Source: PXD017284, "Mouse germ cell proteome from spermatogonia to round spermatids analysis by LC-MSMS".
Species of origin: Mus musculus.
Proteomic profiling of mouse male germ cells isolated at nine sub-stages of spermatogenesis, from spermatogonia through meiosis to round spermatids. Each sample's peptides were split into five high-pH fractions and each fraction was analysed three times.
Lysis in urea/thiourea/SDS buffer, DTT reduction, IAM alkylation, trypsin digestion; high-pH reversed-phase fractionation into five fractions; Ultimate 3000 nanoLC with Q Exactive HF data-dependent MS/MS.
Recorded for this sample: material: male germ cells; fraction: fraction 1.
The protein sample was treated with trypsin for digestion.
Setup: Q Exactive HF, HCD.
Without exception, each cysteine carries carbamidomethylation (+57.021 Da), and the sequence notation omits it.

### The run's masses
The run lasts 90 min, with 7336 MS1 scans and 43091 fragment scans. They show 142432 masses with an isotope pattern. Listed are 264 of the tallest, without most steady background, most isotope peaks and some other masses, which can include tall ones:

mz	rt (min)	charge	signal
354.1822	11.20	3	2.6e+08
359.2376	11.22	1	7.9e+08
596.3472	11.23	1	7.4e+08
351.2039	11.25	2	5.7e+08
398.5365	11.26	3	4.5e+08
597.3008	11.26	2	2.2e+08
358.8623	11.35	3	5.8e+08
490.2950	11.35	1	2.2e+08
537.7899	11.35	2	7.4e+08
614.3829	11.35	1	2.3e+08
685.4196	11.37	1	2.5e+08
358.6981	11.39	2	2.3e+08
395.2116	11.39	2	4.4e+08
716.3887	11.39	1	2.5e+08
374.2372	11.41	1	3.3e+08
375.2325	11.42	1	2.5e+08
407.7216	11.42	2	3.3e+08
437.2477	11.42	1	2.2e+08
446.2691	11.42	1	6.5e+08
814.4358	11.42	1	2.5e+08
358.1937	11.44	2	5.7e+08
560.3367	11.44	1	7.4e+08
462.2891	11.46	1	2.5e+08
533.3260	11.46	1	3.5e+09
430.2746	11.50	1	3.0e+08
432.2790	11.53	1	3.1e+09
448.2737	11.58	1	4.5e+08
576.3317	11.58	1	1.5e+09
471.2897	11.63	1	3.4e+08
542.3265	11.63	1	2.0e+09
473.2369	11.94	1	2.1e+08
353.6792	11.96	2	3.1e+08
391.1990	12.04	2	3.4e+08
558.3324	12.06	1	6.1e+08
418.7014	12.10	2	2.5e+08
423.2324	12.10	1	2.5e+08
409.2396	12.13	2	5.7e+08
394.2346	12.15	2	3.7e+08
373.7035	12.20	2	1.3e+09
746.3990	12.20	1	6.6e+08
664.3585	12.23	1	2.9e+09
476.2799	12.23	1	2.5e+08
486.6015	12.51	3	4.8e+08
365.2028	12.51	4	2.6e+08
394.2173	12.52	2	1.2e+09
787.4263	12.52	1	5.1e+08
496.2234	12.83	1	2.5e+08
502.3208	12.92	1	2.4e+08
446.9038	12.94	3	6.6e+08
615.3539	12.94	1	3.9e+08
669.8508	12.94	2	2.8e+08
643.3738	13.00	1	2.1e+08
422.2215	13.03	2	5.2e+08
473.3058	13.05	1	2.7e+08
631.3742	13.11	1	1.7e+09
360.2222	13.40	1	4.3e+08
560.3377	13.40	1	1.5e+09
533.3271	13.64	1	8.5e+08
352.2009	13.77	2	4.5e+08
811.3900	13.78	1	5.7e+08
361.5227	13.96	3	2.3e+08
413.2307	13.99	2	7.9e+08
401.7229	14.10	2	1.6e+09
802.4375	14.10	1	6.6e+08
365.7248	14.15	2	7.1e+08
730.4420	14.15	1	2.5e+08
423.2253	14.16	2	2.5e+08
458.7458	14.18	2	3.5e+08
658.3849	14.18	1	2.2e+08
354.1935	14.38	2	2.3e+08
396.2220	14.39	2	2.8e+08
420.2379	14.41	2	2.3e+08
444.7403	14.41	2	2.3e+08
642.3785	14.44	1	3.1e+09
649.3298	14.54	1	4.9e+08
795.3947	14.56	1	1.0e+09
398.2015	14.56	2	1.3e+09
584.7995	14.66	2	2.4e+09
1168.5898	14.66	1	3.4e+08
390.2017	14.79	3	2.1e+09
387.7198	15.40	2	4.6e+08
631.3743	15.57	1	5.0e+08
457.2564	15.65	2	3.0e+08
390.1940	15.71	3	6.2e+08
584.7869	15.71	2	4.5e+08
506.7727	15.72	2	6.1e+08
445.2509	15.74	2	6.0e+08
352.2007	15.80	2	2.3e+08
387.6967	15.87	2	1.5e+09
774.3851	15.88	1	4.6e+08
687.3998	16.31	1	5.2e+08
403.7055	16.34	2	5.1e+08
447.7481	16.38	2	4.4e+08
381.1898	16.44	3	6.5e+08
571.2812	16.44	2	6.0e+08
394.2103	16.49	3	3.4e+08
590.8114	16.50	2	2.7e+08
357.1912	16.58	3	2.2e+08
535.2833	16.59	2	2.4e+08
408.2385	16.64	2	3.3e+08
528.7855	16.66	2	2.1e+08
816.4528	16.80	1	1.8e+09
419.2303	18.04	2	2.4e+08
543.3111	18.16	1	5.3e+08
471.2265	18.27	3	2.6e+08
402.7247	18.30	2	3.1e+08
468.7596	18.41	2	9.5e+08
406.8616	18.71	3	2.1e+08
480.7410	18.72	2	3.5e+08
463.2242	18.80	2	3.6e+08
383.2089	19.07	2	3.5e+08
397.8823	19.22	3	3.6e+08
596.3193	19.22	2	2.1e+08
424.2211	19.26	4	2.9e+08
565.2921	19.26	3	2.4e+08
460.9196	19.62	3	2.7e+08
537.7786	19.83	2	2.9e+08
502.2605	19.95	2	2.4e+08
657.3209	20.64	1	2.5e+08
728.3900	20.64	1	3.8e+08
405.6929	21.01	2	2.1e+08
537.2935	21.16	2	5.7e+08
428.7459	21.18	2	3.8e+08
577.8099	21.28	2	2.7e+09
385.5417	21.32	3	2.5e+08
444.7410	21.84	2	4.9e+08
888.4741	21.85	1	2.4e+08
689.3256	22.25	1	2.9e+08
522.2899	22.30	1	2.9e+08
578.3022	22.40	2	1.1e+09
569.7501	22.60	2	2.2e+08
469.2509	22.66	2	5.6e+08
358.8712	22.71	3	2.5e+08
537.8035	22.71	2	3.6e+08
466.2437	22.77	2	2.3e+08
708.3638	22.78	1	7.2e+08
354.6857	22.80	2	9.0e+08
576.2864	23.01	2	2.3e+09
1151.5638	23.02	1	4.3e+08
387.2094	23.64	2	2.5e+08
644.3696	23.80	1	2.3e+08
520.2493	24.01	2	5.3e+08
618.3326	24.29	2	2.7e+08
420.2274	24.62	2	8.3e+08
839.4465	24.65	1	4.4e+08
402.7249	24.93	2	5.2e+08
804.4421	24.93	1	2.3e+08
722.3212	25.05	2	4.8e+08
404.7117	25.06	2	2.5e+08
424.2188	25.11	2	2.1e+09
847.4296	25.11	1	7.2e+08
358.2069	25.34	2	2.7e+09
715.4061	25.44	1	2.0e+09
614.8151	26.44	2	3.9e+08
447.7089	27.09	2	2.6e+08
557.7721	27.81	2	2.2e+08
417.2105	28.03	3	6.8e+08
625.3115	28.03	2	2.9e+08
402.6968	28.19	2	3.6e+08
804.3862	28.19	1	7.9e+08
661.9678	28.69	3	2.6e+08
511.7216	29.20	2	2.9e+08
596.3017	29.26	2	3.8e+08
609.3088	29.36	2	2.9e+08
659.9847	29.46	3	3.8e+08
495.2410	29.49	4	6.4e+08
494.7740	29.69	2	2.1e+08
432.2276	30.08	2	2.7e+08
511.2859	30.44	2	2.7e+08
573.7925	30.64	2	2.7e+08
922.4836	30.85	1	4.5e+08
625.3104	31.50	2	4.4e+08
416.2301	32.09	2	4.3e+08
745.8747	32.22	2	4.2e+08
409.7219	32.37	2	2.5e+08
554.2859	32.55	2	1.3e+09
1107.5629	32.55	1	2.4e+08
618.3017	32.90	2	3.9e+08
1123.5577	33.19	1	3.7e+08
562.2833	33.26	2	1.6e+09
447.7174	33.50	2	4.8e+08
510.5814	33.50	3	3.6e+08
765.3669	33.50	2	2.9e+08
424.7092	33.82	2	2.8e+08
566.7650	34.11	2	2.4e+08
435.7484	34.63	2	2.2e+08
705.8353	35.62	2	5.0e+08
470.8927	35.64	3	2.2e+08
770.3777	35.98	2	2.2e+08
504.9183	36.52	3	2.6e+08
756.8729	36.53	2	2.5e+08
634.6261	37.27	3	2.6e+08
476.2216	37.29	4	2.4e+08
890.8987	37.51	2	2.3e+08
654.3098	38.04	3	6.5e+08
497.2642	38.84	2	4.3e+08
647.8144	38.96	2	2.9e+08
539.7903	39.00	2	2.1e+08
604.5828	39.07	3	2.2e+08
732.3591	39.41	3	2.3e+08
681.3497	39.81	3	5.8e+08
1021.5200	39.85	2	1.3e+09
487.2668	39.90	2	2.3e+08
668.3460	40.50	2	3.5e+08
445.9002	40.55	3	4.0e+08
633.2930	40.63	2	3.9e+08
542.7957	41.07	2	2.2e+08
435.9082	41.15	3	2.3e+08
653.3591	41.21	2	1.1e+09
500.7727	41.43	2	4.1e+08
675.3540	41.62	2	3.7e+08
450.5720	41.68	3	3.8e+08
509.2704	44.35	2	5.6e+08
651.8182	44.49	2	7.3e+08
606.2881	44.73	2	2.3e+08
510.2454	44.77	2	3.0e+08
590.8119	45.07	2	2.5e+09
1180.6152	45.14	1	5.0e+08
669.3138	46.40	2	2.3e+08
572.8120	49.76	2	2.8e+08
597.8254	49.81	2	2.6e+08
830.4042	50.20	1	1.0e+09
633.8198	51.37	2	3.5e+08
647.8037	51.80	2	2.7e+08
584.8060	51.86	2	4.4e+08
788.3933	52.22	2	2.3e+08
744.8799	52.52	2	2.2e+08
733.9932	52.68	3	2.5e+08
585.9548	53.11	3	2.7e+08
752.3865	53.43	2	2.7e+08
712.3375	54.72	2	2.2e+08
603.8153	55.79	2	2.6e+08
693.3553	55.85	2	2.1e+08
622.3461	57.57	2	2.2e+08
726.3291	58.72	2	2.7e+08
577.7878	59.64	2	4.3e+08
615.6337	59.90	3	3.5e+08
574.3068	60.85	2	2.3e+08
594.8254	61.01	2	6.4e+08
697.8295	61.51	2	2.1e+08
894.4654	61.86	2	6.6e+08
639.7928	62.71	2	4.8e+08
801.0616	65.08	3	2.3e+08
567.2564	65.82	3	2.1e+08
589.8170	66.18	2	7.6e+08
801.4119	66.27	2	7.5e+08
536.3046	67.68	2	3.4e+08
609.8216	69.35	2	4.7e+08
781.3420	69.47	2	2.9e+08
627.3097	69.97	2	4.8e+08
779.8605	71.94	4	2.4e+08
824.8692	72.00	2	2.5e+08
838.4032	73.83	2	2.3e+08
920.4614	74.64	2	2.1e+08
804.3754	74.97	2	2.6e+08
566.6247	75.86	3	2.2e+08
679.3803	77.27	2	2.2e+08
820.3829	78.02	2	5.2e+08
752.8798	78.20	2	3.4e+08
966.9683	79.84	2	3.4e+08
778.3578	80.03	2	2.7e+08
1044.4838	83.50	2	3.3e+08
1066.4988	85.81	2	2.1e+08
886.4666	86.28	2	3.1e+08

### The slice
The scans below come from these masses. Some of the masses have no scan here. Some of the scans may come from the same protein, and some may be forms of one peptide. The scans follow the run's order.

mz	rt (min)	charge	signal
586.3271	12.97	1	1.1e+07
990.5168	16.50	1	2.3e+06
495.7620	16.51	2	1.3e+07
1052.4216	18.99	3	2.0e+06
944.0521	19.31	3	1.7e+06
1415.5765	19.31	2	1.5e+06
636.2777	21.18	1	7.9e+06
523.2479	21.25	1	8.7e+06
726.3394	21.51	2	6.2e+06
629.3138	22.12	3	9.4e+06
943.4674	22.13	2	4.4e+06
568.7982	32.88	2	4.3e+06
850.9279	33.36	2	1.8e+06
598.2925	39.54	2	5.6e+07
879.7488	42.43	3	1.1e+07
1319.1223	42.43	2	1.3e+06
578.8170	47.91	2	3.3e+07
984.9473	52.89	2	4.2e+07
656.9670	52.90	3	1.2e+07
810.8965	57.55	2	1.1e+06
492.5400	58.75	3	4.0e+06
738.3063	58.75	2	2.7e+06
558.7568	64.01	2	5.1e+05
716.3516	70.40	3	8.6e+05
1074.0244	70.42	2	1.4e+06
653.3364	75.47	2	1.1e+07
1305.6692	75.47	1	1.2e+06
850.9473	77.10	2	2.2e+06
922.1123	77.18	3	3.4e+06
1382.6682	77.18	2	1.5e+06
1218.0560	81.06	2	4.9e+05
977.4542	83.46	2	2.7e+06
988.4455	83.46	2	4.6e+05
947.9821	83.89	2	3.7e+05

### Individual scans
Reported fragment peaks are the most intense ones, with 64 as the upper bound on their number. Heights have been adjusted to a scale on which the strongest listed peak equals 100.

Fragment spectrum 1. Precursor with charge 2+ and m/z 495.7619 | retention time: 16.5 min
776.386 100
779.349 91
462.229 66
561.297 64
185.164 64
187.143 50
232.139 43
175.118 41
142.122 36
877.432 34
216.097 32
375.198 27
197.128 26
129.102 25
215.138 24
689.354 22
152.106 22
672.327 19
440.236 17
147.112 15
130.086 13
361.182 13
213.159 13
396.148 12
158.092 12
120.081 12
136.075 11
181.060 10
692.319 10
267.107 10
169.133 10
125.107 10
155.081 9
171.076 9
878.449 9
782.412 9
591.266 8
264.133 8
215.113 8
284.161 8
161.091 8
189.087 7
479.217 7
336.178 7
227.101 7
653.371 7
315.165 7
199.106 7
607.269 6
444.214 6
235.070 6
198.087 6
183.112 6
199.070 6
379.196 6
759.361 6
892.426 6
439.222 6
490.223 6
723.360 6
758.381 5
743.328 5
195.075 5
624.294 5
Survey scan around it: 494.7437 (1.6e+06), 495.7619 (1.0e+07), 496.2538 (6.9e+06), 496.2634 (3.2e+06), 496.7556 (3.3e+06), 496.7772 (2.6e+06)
Labelled peaks:
175.12 → y1
232.14 → y2
361.18 → y3
462.23 → y4
561.30 → y5
689.35 → y6
776.39 → y7
877.43 → y8
439.22 → y8++
215.14 → b2
158.09 → y1-NH3
215.11 → y2-NH3
444.21 → y4-H2O
672.33 → y6-NH3
336.18 → y6-H2O++
758.38 → y7-H2O
759.36 → y7-NH3
197.13 → b2-H2O
284.16 → b3-H2O
187.14 → a2
161.09 → internal TS-CO
171.08 → internal TS-H2O
189.09 → internal TS
198.09 → internal SQ-H2O
216.10 → internal SQ
315.17 → internal SQV
Peptide: LTSQVTEGR
Certainty: 99%
Protein: Mediator of DNA damage checkpoint protein 1 (Mdc1, Q5PSV9)
Apparently also in the isolation window: VISTTDAER (2+, m/z 496.25): b2 213.16, y3 375.20, y4 490.22, y6 692.32, y7 779.35

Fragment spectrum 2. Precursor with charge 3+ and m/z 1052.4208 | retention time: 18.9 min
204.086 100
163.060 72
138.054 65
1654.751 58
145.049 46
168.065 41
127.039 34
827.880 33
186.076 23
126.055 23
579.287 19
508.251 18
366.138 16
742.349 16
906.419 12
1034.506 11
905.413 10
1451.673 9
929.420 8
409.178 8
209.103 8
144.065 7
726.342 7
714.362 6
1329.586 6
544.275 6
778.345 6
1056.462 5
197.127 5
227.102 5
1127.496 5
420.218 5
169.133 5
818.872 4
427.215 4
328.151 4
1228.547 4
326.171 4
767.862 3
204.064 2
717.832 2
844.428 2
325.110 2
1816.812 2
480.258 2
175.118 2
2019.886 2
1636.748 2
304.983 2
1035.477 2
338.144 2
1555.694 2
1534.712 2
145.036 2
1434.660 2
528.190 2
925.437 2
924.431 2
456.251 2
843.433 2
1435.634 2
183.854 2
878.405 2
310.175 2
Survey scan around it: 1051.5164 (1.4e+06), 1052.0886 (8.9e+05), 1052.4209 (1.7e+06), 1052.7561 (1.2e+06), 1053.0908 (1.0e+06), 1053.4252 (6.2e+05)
Labelled peaks:
175.12 → y1
420.22 → y4
924.43 → y9
197.13 → b2
326.17 → b3
427.22 → b4
906.42 → y9-H2O
169.13 → a2
138.05 → oxonium HexNAc fragment
144.07 → oxonium HexNAc fragment
168.07 → oxonium HexNAc-2H2O
186.08 → oxonium HexNAc-H2O
204.09 → oxonium HexNAc
366.14 → oxonium HexHexNAc
528.19 → oxonium Hex2HexNAc
726.34 → Y0++
827.88 → Y1++
929.42 → Y2++
1451.67 → Y0
1654.75 → Y1
2019.89 → Y3
227.10 → internal PE
328.15 → internal PET
925.44 → y9 iso1
Peptide: VPETTATSN[Glycan:HexNAc2Hex8]MSGTR via the M+1 peak
Certainty: 90%
Protein: Testis-expressed protein 101 (Tex101, Q9JMI7)

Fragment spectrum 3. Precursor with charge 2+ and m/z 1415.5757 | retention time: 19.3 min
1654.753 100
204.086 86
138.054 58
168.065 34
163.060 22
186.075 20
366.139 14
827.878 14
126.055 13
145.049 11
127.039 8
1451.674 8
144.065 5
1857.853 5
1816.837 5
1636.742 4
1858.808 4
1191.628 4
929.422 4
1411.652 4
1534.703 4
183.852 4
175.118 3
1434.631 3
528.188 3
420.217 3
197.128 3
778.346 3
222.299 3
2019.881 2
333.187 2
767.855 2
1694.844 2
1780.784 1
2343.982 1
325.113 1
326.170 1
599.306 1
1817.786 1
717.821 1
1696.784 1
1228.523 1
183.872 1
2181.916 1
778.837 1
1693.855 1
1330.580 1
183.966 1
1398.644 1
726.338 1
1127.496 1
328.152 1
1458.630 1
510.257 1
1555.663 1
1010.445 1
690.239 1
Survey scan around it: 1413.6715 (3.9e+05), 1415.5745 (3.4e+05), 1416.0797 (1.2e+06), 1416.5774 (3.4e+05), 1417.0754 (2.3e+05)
Labelled peaks:
175.12 → y1
333.19 → y3
420.22 → y4
197.13 → b2
326.17 → b3
599.31 → b6
510.26 → b5-H2O
138.05 → oxonium HexNAc fragment
144.07 → oxonium HexNAc fragment
168.07 → oxonium HexNAc-2H2O
186.08 → oxonium HexNAc-H2O
204.09 → oxonium HexNAc
366.14 → oxonium HexHexNAc
528.19 → oxonium Hex2HexNAc
726.34 → Y0++
827.88 → Y1++
929.42 → Y2++
1010.45 → Y3++
1451.67 → Y0
1654.75 → Y1
2019.88 → Y3
2181.92 → Y4
2343.98 → Y5
Peptide: VPETTATSN[Glycan:HexNAc2Hex6]MSGTR
Certainty: 90%
Protein: Testis-expressed protein 101 (Tex101, Q9JMI7)

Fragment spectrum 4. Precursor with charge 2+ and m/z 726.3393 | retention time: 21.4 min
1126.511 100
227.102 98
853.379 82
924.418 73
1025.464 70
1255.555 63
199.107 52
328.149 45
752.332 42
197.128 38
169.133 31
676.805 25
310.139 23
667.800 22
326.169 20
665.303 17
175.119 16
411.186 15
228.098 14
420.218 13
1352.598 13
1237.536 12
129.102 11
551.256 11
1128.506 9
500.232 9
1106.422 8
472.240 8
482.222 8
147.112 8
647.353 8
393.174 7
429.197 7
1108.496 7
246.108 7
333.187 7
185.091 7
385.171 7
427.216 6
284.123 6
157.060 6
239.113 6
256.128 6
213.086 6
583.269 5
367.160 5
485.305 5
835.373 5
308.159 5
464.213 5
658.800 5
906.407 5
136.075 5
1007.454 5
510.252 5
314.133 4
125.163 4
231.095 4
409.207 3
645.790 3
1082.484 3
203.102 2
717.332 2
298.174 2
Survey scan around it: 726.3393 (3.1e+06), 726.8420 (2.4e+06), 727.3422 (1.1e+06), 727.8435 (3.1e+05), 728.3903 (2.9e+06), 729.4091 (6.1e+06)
Labelled peaks:
175.12 → y1
333.19 → y3
420.22 → y4
551.26 → y5
665.30 → y6
752.33 → y7
853.38 → y8
924.42 → y9
1025.46 → y10
1126.51 → y11
1255.56 → y12
1352.60 → y13
676.81 → y13++
197.13 → b2
326.17 → b3
427.22 → b4
835.37 → y8-H2O
906.41 → y9-H2O
1007.45 → y10-H2O
1108.50 → y11-H2O
1237.54 → y12-H2O
667.80 → y13-H2O++
308.16 → b3-H2O
409.21 → b4-H2O
510.25 → b5-H2O
169.13 → a2
298.17 → a3
717.33 → prec-H2O++
185.09 → internal TT-H2O
199.11 → internal PE-CO
203.10 → internal TT
213.09 → internal ET-H2O
227.10 → internal PE
228.10 → internal SGT-H2O
231.10 → internal ET
246.11 → internal SGT
310.14 → internal PET-H2O
328.15 → internal PET
429.20 → internal PETT
500.23 → internal PETTA
Peptide: VPETTATSNMSGTR
Certainty: 99%
Protein: Testis-expressed protein 101 (Tex101, Q9JMI7)

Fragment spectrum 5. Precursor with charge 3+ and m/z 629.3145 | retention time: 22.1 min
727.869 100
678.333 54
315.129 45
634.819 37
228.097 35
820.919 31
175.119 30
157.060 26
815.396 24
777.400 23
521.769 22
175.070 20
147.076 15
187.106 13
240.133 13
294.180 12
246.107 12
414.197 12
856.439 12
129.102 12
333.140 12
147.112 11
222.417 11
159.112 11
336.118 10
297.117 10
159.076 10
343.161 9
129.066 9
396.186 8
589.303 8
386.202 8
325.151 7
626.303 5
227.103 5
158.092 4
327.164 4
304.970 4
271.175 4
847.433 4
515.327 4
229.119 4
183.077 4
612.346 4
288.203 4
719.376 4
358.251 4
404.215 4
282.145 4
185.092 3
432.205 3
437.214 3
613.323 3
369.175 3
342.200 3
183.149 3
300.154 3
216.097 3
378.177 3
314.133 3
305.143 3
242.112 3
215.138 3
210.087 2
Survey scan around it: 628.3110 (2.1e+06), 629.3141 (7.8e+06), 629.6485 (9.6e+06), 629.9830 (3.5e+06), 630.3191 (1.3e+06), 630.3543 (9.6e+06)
Labelled peaks:
175.12 → y1
589.30 → y6
815.40 → y8
521.77 → y10++
634.82 → y12++
678.33 → y13++
727.87 → y14++
777.40 → y15++
820.92 → y16++
856.44 → y17++
175.07 → b2
246.11 → b3
333.14 → b4
432.21 → b5
158.09 → y1-NH3
626.30 → y12-NH3++
847.43 → y17-H2O++
157.06 → b2-H2O
228.10 → b3-H2O
315.13 → b4-H2O
414.20 → b5-H2O
147.08 → a2
305.14 → a4
404.22 → a5
129.07 → internal AG
159.08 → internal SA
159.11 → internal SV-CO
185.09 → internal SP
187.11 → internal SV
216.10 → internal QS
227.10 → internal PE
314.13 → internal SPE
Peptide: SSASVVSPEARPEAQSAGR
Certainty: 99%
Protein: EZH inhibitory protein (Ezhip, B1B0V2)

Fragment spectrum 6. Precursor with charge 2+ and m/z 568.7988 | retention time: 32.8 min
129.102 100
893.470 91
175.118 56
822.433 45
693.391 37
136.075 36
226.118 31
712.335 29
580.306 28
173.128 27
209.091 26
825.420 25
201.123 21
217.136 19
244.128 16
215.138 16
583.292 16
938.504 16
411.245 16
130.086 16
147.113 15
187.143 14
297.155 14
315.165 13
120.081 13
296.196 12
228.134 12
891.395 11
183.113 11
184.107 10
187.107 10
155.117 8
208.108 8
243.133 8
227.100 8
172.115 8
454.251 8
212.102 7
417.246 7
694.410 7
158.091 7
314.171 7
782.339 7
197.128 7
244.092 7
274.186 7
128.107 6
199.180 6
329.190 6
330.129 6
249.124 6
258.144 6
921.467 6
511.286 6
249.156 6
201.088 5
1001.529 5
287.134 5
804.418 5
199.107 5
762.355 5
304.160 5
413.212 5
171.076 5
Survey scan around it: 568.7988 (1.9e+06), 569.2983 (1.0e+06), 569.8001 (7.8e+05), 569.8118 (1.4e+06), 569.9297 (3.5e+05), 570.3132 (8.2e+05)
Labelled peaks:
175.12 → y1
304.16 → y2
417.25 → y3
580.31 → y4
693.39 → y5
822.43 → y6
893.47 → y7
511.29 → y8++
244.13 → b2
315.17 → b3
158.09 → y1-NH3
287.13 → y2-NH3
804.42 → y6-H2O
226.12 → b2-H2O
227.10 → b2-NH3
297.16 → b3-H2O
201.09 → internal AE
215.14 → internal EL-CO
243.13 → internal EL
314.17 → internal AEL
136.08 → imm Y
Peptide: DKAELYLER
Certainty: 99%
Protein: DNA polymerase epsilon subunit 2 (Pole2, O54956)

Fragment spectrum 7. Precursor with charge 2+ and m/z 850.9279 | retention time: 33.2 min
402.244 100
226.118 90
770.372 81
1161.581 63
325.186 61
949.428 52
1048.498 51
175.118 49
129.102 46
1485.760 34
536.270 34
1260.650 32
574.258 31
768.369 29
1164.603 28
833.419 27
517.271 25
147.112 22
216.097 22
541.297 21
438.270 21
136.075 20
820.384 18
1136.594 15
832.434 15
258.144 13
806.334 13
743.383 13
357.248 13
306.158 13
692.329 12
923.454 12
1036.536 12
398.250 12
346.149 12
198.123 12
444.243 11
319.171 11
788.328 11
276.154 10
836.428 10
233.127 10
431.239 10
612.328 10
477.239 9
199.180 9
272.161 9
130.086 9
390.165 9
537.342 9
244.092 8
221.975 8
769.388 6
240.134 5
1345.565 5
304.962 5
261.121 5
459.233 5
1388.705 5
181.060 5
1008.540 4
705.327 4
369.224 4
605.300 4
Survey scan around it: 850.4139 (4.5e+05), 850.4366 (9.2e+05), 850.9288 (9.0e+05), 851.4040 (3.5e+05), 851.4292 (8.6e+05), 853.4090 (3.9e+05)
Labelled peaks:
175.12 → y1
319.17 → y3
477.24 → y5
605.30 → y6
692.33 → y7
820.38 → y8
949.43 → y9
1048.50 → y10
1161.58 → y11
1260.65 → y12
1388.71 → y13
1485.76 → y14
743.38 → y14++
216.10 → b2
459.23 → y5-H2O
325.19 → internal PQV
438.27 → internal PQVL
Peptide: SQPQVLVEQSQSASGR
Certainty: 99%
Protein: Mediator of DNA damage checkpoint protein 1 (Mdc1, Q5PSV9)

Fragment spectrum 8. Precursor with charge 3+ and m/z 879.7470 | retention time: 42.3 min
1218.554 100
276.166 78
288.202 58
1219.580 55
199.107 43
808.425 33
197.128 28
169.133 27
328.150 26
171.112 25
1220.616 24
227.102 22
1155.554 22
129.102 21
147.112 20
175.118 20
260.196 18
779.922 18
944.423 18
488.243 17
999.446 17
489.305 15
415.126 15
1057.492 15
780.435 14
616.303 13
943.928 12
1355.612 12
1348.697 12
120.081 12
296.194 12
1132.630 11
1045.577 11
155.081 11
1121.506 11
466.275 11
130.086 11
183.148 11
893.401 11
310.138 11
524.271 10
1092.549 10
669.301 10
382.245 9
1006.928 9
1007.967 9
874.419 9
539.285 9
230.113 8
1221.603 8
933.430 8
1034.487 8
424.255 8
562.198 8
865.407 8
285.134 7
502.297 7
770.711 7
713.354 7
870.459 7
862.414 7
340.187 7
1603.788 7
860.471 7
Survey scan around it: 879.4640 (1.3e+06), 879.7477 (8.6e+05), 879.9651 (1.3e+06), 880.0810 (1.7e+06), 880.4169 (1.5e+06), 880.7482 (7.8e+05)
Labelled peaks:
175.12 → y1
276.17 → y2
488.24 → y4
616.30 → y5
933.43 → y8
1034.49 → y9
1121.51 → y10
1218.55 → y11
1355.61 → y12
893.40 → y16++
943.93 → y17++
1007.97 → y18++
1057.49 → y19++
1155.55 → y21++
199.11 → b2
328.15 → b3
524.27 → b5
1603.79 → b15
669.30 → y12-H2O++
999.45 → y18-NH3++
310.14 → b3-H2O
171.11 → a2
155.08 → internal GP
169.13 → internal PV-CO
197.13 → internal PV
227.10 → internal PE
230.11 → internal QT
285.13 → internal FH
296.19 → internal PVV
424.26 → internal PVVQ
120.08 → imm F
944.42 → y17++ iso1
Peptide: TPEPVVQTGPEFHPSTSTEQPDTR
Certainty: 99%
Protein: Mediator of DNA damage checkpoint protein 1 (Mdc1, Q5PSV9)

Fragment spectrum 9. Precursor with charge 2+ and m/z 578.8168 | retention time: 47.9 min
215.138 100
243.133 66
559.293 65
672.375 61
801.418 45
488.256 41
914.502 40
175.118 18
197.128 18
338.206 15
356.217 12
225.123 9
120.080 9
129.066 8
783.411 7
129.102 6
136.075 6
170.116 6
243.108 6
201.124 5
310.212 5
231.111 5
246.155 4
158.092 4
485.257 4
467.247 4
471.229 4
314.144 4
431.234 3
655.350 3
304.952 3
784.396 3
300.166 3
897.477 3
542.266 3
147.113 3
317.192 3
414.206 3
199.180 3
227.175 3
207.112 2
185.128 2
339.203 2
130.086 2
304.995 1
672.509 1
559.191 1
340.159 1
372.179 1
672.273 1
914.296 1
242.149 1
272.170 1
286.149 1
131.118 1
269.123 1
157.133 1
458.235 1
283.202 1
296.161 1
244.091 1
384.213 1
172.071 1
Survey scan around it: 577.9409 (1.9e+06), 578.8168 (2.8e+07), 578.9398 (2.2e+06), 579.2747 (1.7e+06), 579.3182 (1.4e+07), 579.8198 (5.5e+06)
Labelled peaks: none made
Peptide: no reliable match

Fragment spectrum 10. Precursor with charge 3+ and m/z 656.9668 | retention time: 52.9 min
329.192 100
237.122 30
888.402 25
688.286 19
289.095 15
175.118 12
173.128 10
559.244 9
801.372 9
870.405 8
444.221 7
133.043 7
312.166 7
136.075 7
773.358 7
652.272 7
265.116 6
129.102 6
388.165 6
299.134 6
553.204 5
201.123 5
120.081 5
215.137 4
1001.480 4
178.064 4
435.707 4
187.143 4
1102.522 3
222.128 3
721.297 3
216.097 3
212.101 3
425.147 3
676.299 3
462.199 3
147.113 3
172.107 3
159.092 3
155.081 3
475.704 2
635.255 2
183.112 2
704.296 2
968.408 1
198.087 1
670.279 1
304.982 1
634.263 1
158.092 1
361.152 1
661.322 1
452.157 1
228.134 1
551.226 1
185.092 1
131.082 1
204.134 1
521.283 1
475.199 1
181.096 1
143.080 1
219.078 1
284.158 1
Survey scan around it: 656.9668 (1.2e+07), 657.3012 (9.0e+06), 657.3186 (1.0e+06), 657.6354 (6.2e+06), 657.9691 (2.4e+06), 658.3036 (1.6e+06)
Labelled peaks:
175.12 → y1
329.19 → y3
444.22 → y4
559.24 → y5
688.29 → y6
801.37 → y7
888.40 → y8
1001.48 → y9
1102.52 → y10
265.12 → b2
425.15 → b3
553.20 → b4
652.27 → b5
968.41 → b8
158.09 → y1-NH3
312.17 → y3-NH3
670.28 → y6-H2O
634.26 → b5-H2O
721.30 → b6-H2O
237.12 → a2
155.08 → internal PG
173.13 → internal LS-CO
183.11 → internal LS-H2O
187.14 → internal TL-CO
198.09 → internal SQ-H2O
201.12 → internal LS
215.14 → internal TL
216.10 → internal SQ
228.13 → internal QV
289.10 → internal CQ
388.17 → internal CQV
452.16 → internal YCQ
551.23 → internal YCQV
133.04 → imm C(cam)
136.08 → imm Y
Peptide: TYCQVSQTLSLEDDPGR
Certainty: 99%
Protein: Testis-expressed protein 101 (Tex101, Q9JMI7)

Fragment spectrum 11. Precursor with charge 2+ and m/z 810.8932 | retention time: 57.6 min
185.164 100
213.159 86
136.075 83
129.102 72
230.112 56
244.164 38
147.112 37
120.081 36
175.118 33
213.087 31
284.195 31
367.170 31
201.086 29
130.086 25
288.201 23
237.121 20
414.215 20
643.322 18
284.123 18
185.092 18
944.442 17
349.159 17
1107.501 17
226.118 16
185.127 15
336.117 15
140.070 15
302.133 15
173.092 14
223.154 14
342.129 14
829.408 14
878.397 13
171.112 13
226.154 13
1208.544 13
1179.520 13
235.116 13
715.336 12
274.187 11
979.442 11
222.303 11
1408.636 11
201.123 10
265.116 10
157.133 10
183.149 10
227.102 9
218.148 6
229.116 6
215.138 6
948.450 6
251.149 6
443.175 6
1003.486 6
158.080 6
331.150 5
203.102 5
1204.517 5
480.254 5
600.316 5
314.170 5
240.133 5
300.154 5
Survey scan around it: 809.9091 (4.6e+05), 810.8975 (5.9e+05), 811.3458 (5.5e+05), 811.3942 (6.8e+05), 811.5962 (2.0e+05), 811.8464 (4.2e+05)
Labelled peaks:
230.11 → y2
367.17 → y3
480.25 → y4
643.32 → y5
829.41 → y7
944.44 → y8
1107.50 → y9
1208.54 → y10
1408.64 → y12
213.16 → b2
284.20 → b3
213.09 → y2-NH3
349.16 → y3-H2O
185.16 → a2
157.13 → internal LA-CO
173.09 → internal AE-CO
185.13 → internal LA
201.09 → internal AE
223.15 → internal LH-CO
235.12 → internal HP
237.12 → internal TY-CO
251.15 → internal LH
265.12 → internal TY
284.12 → internal AET-H2O
302.13 → internal AET
314.17 → internal LAE
136.08 → imm Y
Peptide: VLAETYDSVYLHPN
Certainty: 99%
Protein: Protein deacetylase HDAC6 (Hdac6, Q9Z2V5)

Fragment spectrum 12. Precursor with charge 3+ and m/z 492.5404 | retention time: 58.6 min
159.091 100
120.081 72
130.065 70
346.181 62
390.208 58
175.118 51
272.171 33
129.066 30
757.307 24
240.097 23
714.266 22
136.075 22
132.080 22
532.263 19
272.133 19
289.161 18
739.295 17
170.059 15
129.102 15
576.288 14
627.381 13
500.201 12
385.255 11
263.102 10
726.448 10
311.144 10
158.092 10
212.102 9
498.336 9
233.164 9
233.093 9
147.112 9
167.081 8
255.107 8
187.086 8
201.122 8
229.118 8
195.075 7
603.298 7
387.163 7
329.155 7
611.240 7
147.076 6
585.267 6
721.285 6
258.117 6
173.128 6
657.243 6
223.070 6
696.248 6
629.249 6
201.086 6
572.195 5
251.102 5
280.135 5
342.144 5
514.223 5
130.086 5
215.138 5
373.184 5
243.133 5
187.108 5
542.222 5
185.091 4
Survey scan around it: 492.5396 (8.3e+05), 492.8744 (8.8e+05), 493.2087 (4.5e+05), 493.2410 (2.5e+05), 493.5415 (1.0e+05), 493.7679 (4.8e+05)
Labelled peaks:
175.12 → y1
289.16 → y2
390.21 → y3
576.29 → y4
542.22 → b4
657.24 → b5
714.27 → b6
158.09 → y1-NH3
272.13 → y2-NH3
373.18 → y3-NH3
280.14 → y4-NH3++
514.22 → a4
629.25 → a5
120.08 → imm F
159.09 → imm W
Peptide: EQFLDGDAWTNR plus an aluminium ion in place of three protons (+23.958 Da), site not determined
Certainty: 90%
Protein: Calreticulin (Calr, P14211)

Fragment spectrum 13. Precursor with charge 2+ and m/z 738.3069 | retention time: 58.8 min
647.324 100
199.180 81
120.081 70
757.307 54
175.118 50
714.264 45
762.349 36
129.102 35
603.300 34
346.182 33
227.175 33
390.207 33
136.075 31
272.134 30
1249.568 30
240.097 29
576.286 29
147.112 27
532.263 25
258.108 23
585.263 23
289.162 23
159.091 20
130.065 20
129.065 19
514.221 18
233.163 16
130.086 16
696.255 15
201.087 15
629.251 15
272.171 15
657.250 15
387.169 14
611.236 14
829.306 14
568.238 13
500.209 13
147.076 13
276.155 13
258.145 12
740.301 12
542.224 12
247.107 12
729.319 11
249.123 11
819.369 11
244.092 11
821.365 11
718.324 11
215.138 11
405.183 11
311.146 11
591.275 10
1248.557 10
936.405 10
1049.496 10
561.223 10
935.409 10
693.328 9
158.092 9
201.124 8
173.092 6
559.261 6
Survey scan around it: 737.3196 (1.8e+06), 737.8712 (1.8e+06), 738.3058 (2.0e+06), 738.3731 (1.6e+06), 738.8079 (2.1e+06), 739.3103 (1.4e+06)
Same neutral mass as scan 12, at another charge and at about the same time. A modification may sit on another residue here, which would move the fragments between the two sites. The peaks in common include that scan's b5, b6, y1, y2, y3 and y4.
Labelled peaks:
175.12 → y1
289.16 → y2
390.21 → y3
576.29 → y4
647.32 → y5
762.35 → y6
819.37 → y7
258.11 → b2
405.18 → b3
657.25 → b5
714.26 → b6
829.31 → b7
158.09 → y1-NH3
272.13 → y2-NH3
559.26 → y4-NH3
240.10 → b2-H2O
387.17 → b3-H2O
696.26 → b6-H2O
629.25 → a5
244.09 → internal GDA
120.08 → imm F
159.09 → imm W
Peptide: EQFLDGDAWTNR and an aluminium ion in place of three protons (+23.958 Da), position not fixed by the fragments
Certainty: 90%
Protein: Calreticulin (Calr, P14211)

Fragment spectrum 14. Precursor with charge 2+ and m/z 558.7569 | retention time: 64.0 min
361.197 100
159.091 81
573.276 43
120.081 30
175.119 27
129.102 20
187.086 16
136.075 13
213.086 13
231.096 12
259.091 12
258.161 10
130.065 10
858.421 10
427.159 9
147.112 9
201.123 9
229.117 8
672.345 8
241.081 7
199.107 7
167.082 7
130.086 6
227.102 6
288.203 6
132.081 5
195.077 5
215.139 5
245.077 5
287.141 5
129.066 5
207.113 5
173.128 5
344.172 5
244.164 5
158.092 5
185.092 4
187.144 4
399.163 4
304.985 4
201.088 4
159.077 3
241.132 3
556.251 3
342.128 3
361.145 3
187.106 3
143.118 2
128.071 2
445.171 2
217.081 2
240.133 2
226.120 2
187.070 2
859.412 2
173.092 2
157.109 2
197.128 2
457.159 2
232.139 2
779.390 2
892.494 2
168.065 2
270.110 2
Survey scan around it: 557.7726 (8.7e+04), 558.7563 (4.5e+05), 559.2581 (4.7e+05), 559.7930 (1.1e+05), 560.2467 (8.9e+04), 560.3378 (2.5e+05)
Labelled peaks:
175.12 → y1
361.20 → y2
573.28 → y4
287.14 → y4++
672.35 → y5
858.42 → y6
259.09 → b2
445.17 → b3
157.11 → y1-H2O
158.09 → y1-NH3
344.17 → y2-NH3
556.25 → y4-NH3
241.08 → b2-H2O
427.16 → b3-H2O
231.10 → a2
185.09 → internal PD-CO
197.13 → internal VP
213.09 → internal PD
399.16 → internal PDW
159.09 → imm W
Peptide: EEWVPDWR
Certainty: 99%
Protein: DNA-directed RNA polymerase III subunit RPC7 (Polr3g, Q6NXY9)

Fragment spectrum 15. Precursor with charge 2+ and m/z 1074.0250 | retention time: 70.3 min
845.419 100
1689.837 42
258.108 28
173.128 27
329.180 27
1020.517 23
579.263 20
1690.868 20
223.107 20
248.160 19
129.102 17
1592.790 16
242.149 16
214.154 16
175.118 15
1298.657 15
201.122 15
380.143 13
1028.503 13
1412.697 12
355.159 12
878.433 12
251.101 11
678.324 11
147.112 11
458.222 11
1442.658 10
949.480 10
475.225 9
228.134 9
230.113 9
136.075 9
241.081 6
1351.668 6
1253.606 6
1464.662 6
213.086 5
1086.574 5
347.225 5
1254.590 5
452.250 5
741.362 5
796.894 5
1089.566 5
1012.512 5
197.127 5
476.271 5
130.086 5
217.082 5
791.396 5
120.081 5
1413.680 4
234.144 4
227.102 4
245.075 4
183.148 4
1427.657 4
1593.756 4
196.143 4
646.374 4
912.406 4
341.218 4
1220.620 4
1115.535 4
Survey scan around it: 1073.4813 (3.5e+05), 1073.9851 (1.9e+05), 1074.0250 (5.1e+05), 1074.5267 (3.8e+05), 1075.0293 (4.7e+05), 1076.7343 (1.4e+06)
Labelled peaks:
147.11 → y1
248.16 → y2
579.26 → y5
678.32 → y6
878.43 → y8
949.48 → y9
1020.52 → y10
1220.62 → y12
1351.67 → y13
1592.79 → y16
796.89 → y16++
1689.84 → y17
845.42 → y17++
201.12 → b2
329.18 → b3
458.22 → b4
129.10 → y1-H2O
130.09 → y1-NH3
173.13 → a2
217.08 → internal SE
227.10 → internal EP
228.13 → internal VQ
230.11 → internal AAS
245.08 → internal ED
258.11 → internal QE
355.16 → internal QEP
Peptide: TVQEPPGSMSIAASLVSEDTK
Certainty: 99%
Protein: RAB11-binding protein RELCH (Relch, Q148V7)

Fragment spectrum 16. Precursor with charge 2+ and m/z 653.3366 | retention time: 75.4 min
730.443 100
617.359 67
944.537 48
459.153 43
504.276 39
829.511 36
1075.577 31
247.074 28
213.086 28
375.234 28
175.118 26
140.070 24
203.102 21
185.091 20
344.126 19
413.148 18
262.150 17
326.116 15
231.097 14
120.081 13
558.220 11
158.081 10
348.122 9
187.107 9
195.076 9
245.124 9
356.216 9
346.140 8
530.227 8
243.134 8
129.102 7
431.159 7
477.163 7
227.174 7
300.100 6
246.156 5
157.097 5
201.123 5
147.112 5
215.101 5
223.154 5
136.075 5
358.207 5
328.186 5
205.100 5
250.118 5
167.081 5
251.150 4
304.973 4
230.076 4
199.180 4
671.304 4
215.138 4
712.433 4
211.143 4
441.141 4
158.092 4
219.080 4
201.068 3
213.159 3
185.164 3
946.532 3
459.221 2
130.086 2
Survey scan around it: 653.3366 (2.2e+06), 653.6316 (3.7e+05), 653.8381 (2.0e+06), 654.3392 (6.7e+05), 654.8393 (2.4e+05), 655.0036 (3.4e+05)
Labelled peaks:
175.12 → y1
262.15 → y2
375.23 → y3
504.28 → y4
617.36 → y5
730.44 → y6
829.51 → y7
944.54 → y8
1075.58 → y9
231.10 → b2
477.16 → b4
158.09 → y1-NH3
245.12 → y2-NH3
358.21 → y3-NH3
712.43 → y6-H2O
213.09 → b2-H2O
344.13 → b3-H2O
459.15 → b4-H2O
558.22 → b5-H2O
671.30 → b6-H2O
203.10 → a2
185.16 → internal VL-CO
187.11 → internal DV-CO
199.18 → internal LL-CO
201.12 → internal IS
213.16 → internal VL
215.10 → internal DV
215.14 → internal LE-CO
219.08 → internal MD-CO
227.17 → internal LL
243.13 → internal LE
247.07 → internal MD
328.19 → internal DVL
346.14 → internal MDV
348.12 → internal TMD
356.22 → internal LLE
Peptide: ETMDVLLEISR
Certainty: 99%
Protein: Mitotic-spindle organizing protein 1 (Mzt1, Q8BUR9)

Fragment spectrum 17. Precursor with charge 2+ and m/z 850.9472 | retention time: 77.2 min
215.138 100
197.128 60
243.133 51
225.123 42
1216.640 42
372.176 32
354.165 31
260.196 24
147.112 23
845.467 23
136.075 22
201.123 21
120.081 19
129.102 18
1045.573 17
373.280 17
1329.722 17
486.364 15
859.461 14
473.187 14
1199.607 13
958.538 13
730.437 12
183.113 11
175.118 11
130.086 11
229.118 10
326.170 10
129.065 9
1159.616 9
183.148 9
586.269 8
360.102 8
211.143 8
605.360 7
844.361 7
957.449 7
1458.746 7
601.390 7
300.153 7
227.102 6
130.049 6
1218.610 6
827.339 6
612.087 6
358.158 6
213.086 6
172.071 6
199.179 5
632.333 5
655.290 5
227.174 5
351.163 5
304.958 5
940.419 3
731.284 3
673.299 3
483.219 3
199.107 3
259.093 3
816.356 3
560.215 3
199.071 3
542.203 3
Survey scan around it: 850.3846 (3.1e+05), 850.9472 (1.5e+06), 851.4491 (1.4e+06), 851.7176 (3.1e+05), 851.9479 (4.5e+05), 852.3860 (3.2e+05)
Labelled peaks:
147.11 → y1
260.20 → y2
373.28 → y3
486.36 → y4
601.39 → y5
730.44 → y6
845.47 → y7
958.54 → y8
1045.57 → y9
1159.62 → y10
1216.64 → y11
1329.72 → y12
243.13 → b2
372.18 → b3
129.10 → y1-H2O
130.09 → y1-NH3
1199.61 → y11-NH3
225.12 → b2-H2O
354.17 → b3-H2O
215.14 → a2
172.07 → internal GN
183.11 → internal SL-H2O
199.18 → internal II-CO
201.12 → internal SL
227.17 → internal II
229.12 → internal LD
300.15 → internal ELG
358.16 → internal LDE
360.10 → internal DED
473.19 → internal LDED
Peptide: EIELGNSLDEDIILK
Certainty: 99%
Protein: Protein 4.1 (Epb41, P48193)

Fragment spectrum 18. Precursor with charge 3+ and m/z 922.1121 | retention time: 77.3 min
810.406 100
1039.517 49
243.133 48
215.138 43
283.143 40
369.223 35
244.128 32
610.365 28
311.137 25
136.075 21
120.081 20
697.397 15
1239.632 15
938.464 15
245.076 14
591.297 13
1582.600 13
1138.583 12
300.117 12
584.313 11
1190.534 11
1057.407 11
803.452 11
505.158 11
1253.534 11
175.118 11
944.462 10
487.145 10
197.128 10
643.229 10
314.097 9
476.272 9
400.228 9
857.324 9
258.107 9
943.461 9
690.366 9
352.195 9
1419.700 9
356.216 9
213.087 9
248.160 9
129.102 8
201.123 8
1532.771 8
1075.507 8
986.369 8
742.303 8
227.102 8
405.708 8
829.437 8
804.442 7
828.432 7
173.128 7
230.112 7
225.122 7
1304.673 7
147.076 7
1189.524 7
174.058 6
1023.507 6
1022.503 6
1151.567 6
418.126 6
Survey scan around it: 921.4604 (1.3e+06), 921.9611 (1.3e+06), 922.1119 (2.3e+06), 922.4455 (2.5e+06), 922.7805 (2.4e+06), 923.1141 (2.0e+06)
Labelled peaks:
175.12 → y1
369.22 → y3
584.31 → y5
810.41 → y7
405.71 → y7++
938.46 → y8
1039.52 → y9
1138.58 → y10
1239.63 → y11
243.13 → b2
356.22 → b3
352.20 → y3-NH3
225.12 → b2-H2O
215.14 → a2
173.13 → internal TV-CO
201.12 → internal TV
213.09 → internal PD
227.10 → internal PE
230.11 → internal TQ
245.08 → internal DE
300.12 → internal PDS
Peptide: EIIPDSPMDVDEALTVTQPESQPPR
Certainty: 90%
Protein: Mediator of DNA damage checkpoint protein 1 (Mdc1, Q5PSV9)

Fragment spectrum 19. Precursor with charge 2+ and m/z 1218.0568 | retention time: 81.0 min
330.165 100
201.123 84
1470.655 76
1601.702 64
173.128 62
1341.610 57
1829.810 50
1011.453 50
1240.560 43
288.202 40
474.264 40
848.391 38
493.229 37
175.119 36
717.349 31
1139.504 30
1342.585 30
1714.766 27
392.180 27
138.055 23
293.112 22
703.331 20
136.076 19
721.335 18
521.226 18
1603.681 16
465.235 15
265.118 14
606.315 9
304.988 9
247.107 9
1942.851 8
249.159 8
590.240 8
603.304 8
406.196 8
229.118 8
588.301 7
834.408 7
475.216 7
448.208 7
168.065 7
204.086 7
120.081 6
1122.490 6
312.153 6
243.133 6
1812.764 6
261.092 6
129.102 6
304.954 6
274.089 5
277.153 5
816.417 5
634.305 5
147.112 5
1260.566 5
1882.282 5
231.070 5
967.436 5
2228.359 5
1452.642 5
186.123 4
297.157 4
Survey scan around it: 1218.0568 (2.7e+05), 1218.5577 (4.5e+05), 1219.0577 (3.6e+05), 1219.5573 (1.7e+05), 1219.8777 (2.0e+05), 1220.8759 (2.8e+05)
Labelled peaks:
175.12 → y1
288.20 → y2
474.26 → y4
603.30 → y5
717.35 → y6
848.39 → y7
1011.45 → y8
1139.50 → y9
1240.56 → y10
1341.61 → y11
1470.66 → y12
1601.70 → y13
1714.77 → y14
1829.81 → y15
1942.85 → y16
201.12 → b2
330.17 → b3
493.23 → b4
606.32 → b5
721.34 → b6
1122.49 → y9-NH3
1452.64 → y12-H2O
1812.76 → y15-NH3
312.15 → b3-H2O
475.22 → b4-H2O
588.30 → b5-H2O
703.33 → b6-H2O
816.42 → b7-H2O
173.13 → a2
465.24 → a4
229.12 → internal ID
243.13 → internal LE
249.16 → internal YI-CO
261.09 → internal ME
265.12 → internal EY-CO
277.15 → internal YI
293.11 → internal EY
392.18 → internal YID
406.20 → internal LEY
521.23 → internal EYID
136.08 → imm Y
Peptide: SLEYIDLMETTQYMNEGELR
Certainty: 99%
Protein: Protein deacetylase HDAC6 (Hdac6, Q9Z2V5)

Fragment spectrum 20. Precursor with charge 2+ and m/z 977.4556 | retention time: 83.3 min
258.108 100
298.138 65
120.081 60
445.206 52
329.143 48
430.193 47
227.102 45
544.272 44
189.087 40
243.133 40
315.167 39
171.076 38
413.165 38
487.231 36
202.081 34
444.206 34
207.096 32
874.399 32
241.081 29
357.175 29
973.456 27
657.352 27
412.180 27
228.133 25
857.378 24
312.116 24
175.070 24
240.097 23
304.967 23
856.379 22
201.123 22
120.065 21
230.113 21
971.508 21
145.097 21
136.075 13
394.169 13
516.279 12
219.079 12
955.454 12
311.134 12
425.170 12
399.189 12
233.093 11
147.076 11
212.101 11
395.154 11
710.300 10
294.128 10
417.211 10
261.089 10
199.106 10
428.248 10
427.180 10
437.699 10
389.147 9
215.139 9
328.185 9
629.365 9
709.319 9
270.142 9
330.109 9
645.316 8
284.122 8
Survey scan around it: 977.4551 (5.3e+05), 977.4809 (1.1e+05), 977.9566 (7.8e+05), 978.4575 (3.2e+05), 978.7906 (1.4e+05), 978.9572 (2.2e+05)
Labelled peaks:
120.07 → y1
207.10 → y2
294.13 → y3
425.17 → y4
258.11 → b2
329.14 → b3
430.19 → b4
874.40 → b8
973.46 → b9
189.09 → y2-H2O
240.10 → b2-H2O
241.08 → b2-NH3
311.13 → b3-H2O
312.12 → b3-NH3
412.18 → b4-H2O
413.17 → b4-NH3
709.32 → b7-H2O
710.30 → b7-NH3
856.38 → b8-H2O
857.38 → b8-NH3
955.45 → b9-H2O
230.11 → a2
147.08 → internal SS-CO
175.07 → internal SS
199.11 → internal TP
201.12 → internal LS
202.08 → internal SN
215.14 → internal LE-CO
219.08 → internal MS
227.10 → internal PE
228.13 → internal NL
233.09 → internal EM-CO
243.13 → internal LE
261.09 → internal EM
270.14 → internal ATP
298.14 → internal PEA
315.17 → internal LSN
357.18 → internal NLE
399.19 → internal EATP
428.25 → internal LSNL
444.21 → internal SNLE
445.21 → internal PEAF
544.27 → internal PEAFV
120.08 → imm F
Peptide: QEATPEAFVLSNLEMSST
Certainty: 99%
Protein: Mediator of DNA damage checkpoint protein 1 (Mdc1, Q5PSV9)

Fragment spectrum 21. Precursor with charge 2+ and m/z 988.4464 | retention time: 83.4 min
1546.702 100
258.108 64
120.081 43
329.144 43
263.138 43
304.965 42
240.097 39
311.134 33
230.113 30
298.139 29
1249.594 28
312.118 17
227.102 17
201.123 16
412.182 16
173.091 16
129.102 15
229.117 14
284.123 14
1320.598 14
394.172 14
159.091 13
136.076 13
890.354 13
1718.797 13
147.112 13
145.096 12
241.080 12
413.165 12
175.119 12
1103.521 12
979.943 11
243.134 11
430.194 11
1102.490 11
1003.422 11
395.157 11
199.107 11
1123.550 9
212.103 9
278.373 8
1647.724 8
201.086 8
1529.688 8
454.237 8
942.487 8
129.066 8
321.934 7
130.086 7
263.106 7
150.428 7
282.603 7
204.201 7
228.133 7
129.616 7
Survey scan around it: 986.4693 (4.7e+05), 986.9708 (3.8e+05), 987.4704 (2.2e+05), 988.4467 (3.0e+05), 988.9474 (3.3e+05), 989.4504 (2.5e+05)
Labelled peaks:
890.35 → y8
1003.42 → y9
1102.49 → y10
1249.59 → y11
1320.60 → y12
1546.70 → y14
1647.72 → y15
1718.80 → y16
258.11 → b2
329.14 → b3
430.19 → b4
1529.69 → y14-NH3
240.10 → b2-H2O
241.08 → b2-NH3
311.13 → b3-H2O
312.12 → b3-NH3
412.18 → b4-H2O
413.17 → b4-NH3
230.11 → a2
979.94 → prec-NH3++
145.10 → internal AT-CO
173.09 → internal AT
199.11 → internal TP
201.09 → internal EA
201.12 → internal LS
227.10 → internal PE
228.13 → internal NL
298.14 → internal PEA
120.08 → imm F
Peptide: QEATPEAFVLSNLEMSST with a sodium ion in place of a proton (+21.982 Da); the site is not settled
Certainty: 40%
Other candidates: other (confidence 60%)
Protein: Mediator of DNA damage checkpoint protein 1 (Mdc1, Q5PSV9), if the peptide is right

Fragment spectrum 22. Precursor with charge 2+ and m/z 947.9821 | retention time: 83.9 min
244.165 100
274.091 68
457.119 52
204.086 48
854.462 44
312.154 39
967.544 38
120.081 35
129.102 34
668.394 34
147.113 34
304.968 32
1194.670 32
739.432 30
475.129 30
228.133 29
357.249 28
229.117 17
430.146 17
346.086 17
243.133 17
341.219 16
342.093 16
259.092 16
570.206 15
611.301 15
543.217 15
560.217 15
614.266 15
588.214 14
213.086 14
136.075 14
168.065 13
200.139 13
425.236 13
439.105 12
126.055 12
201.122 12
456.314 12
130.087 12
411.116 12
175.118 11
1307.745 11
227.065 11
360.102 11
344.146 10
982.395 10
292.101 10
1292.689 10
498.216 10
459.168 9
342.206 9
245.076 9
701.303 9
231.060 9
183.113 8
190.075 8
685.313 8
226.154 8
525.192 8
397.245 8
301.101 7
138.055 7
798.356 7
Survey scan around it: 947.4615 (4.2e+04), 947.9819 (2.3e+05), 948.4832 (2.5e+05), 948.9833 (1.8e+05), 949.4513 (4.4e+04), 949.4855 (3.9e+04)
Labelled peaks:
147.11 → y1
244.17 → y2
357.25 → y3
456.31 → y4
668.39 → y6
739.43 → y7
854.46 → y8
967.54 → y9
1194.67 → y11
1307.75 → y12
245.08 → b2
360.10 → b3
475.13 → b4
588.21 → b5
701.30 → b6
129.10 → y1-H2O
130.09 → y1-NH3
226.15 → y2-H2O
227.07 → b2-H2O
342.09 → b3-H2O
457.12 → b4-H2O
570.21 → b5-H2O
560.22 → a5
200.14 → internal LN-CO
201.12 → internal DL-CO
213.09 → internal PD
228.13 → internal LN
229.12 → internal DL
231.06 → internal DD
312.15 → internal PDV
341.22 → internal LLN
344.15 → internal DDL
346.09 → internal DDD
425.24 → internal PDVL
459.17 → internal DDDL
Peptide: EDDDLLNLIDAPDVLPK
Certainty: 99%
Protein: Rhophilin-2 (Rhpn2, Q8BWR8)

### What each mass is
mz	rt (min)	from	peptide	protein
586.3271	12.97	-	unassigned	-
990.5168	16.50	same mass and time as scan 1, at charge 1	LTSQVTEGR	Mdc1
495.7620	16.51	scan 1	LTSQVTEGR	Mdc1
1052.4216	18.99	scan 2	VPETTATSN[Glycan:HexNAc2Hex8]MSGTR via the M+1 peak	Tex101
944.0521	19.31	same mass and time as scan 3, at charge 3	VPETTATSN[Glycan:HexNAc2Hex6]MSGTR	Tex101
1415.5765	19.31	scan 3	VPETTATSN[Glycan:HexNAc2Hex6]MSGTR	Tex101
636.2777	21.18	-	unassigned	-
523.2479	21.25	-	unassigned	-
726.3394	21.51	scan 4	VPETTATSNMSGTR	Tex101
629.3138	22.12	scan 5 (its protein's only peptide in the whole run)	SSASVVSPEARPEAQSAGR	Ezhip (rests on one peptide)
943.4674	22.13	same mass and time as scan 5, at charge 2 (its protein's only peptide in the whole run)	SSASVVSPEARPEAQSAGR	Ezhip (rests on one peptide)
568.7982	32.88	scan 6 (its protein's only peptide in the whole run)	DKAELYLER	Pole2 (rests on one peptide)
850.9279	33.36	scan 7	SQPQVLVEQSQSASGR	Mdc1
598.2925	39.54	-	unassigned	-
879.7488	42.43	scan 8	TPEPVVQTGPEFHPSTSTEQPDTR	Mdc1
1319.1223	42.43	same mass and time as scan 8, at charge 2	TPEPVVQTGPEFHPSTSTEQPDTR	Mdc1
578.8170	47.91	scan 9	unassigned	-
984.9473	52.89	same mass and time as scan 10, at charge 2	TYCQVSQTLSLEDDPGR	Tex101
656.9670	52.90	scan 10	TYCQVSQTLSLEDDPGR	Tex101
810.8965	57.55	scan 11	VLAETYDSVYLHPN	Hdac6
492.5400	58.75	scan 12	EQFLDGDAWTNR + an aluminium ion in place of three protons (+23.958 Da) (site open)	Calr
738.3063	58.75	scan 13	EQFLDGDAWTNR with an aluminium ion in place of three protons (+23.958 Da); the site is not settled	Calr
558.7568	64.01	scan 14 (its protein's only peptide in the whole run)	EEWVPDWR	Polr3g (rests on one peptide)
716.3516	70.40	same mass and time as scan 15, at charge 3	TVQEPPGSMSIAASLVSEDTK	Relch
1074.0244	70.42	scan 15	TVQEPPGSMSIAASLVSEDTK	Relch
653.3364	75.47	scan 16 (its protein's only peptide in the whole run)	ETMDVLLEISR	Mzt1 (rests on one peptide)
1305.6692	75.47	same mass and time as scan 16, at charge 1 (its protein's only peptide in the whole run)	ETMDVLLEISR	Mzt1 (rests on one peptide)
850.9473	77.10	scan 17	EIELGNSLDEDIILK	Epb41
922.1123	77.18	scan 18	EIIPDSPMDVDEALTVTQPESQPPR	Mdc1
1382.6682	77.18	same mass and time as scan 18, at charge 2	EIIPDSPMDVDEALTVTQPESQPPR	Mdc1
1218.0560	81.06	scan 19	SLEYIDLMETTQYMNEGELR	Hdac6
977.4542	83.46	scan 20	QEATPEAFVLSNLEMSST	Mdc1
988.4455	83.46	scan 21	QEATPEAFVLSNLEMSST, carrying a sodium ion in place of a proton (+21.982 Da) at an undetermined site (only a guess)	Mdc1, if the peptide is right
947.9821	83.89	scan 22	EDDDLLNLIDAPDVLPK	Rhpn2

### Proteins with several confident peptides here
- Scans 1, 7, 8, 18 and 20: 5 peptides of Mediator of DNA damage checkpoint protein 1 (Mdc1, Q5PSV9). These scans cover residues 425-440, 456-480, 1081-1089, 1252-1275 and 1690-1707 of its 1707 residues. Scan 21 may belong here too.
- Scans 2, 3, 4 and 10: 2 peptides of Testis-expressed protein 101 (Tex101, Q9JMI7). These scans cover residues 26-42 and 126-139 of its 250 residues.
- Scans 11 and 19: 2 peptides of Protein deacetylase HDAC6 (Hdac6, Q9Z2V5). These scans cover residues 145-178 of its 1149 residues.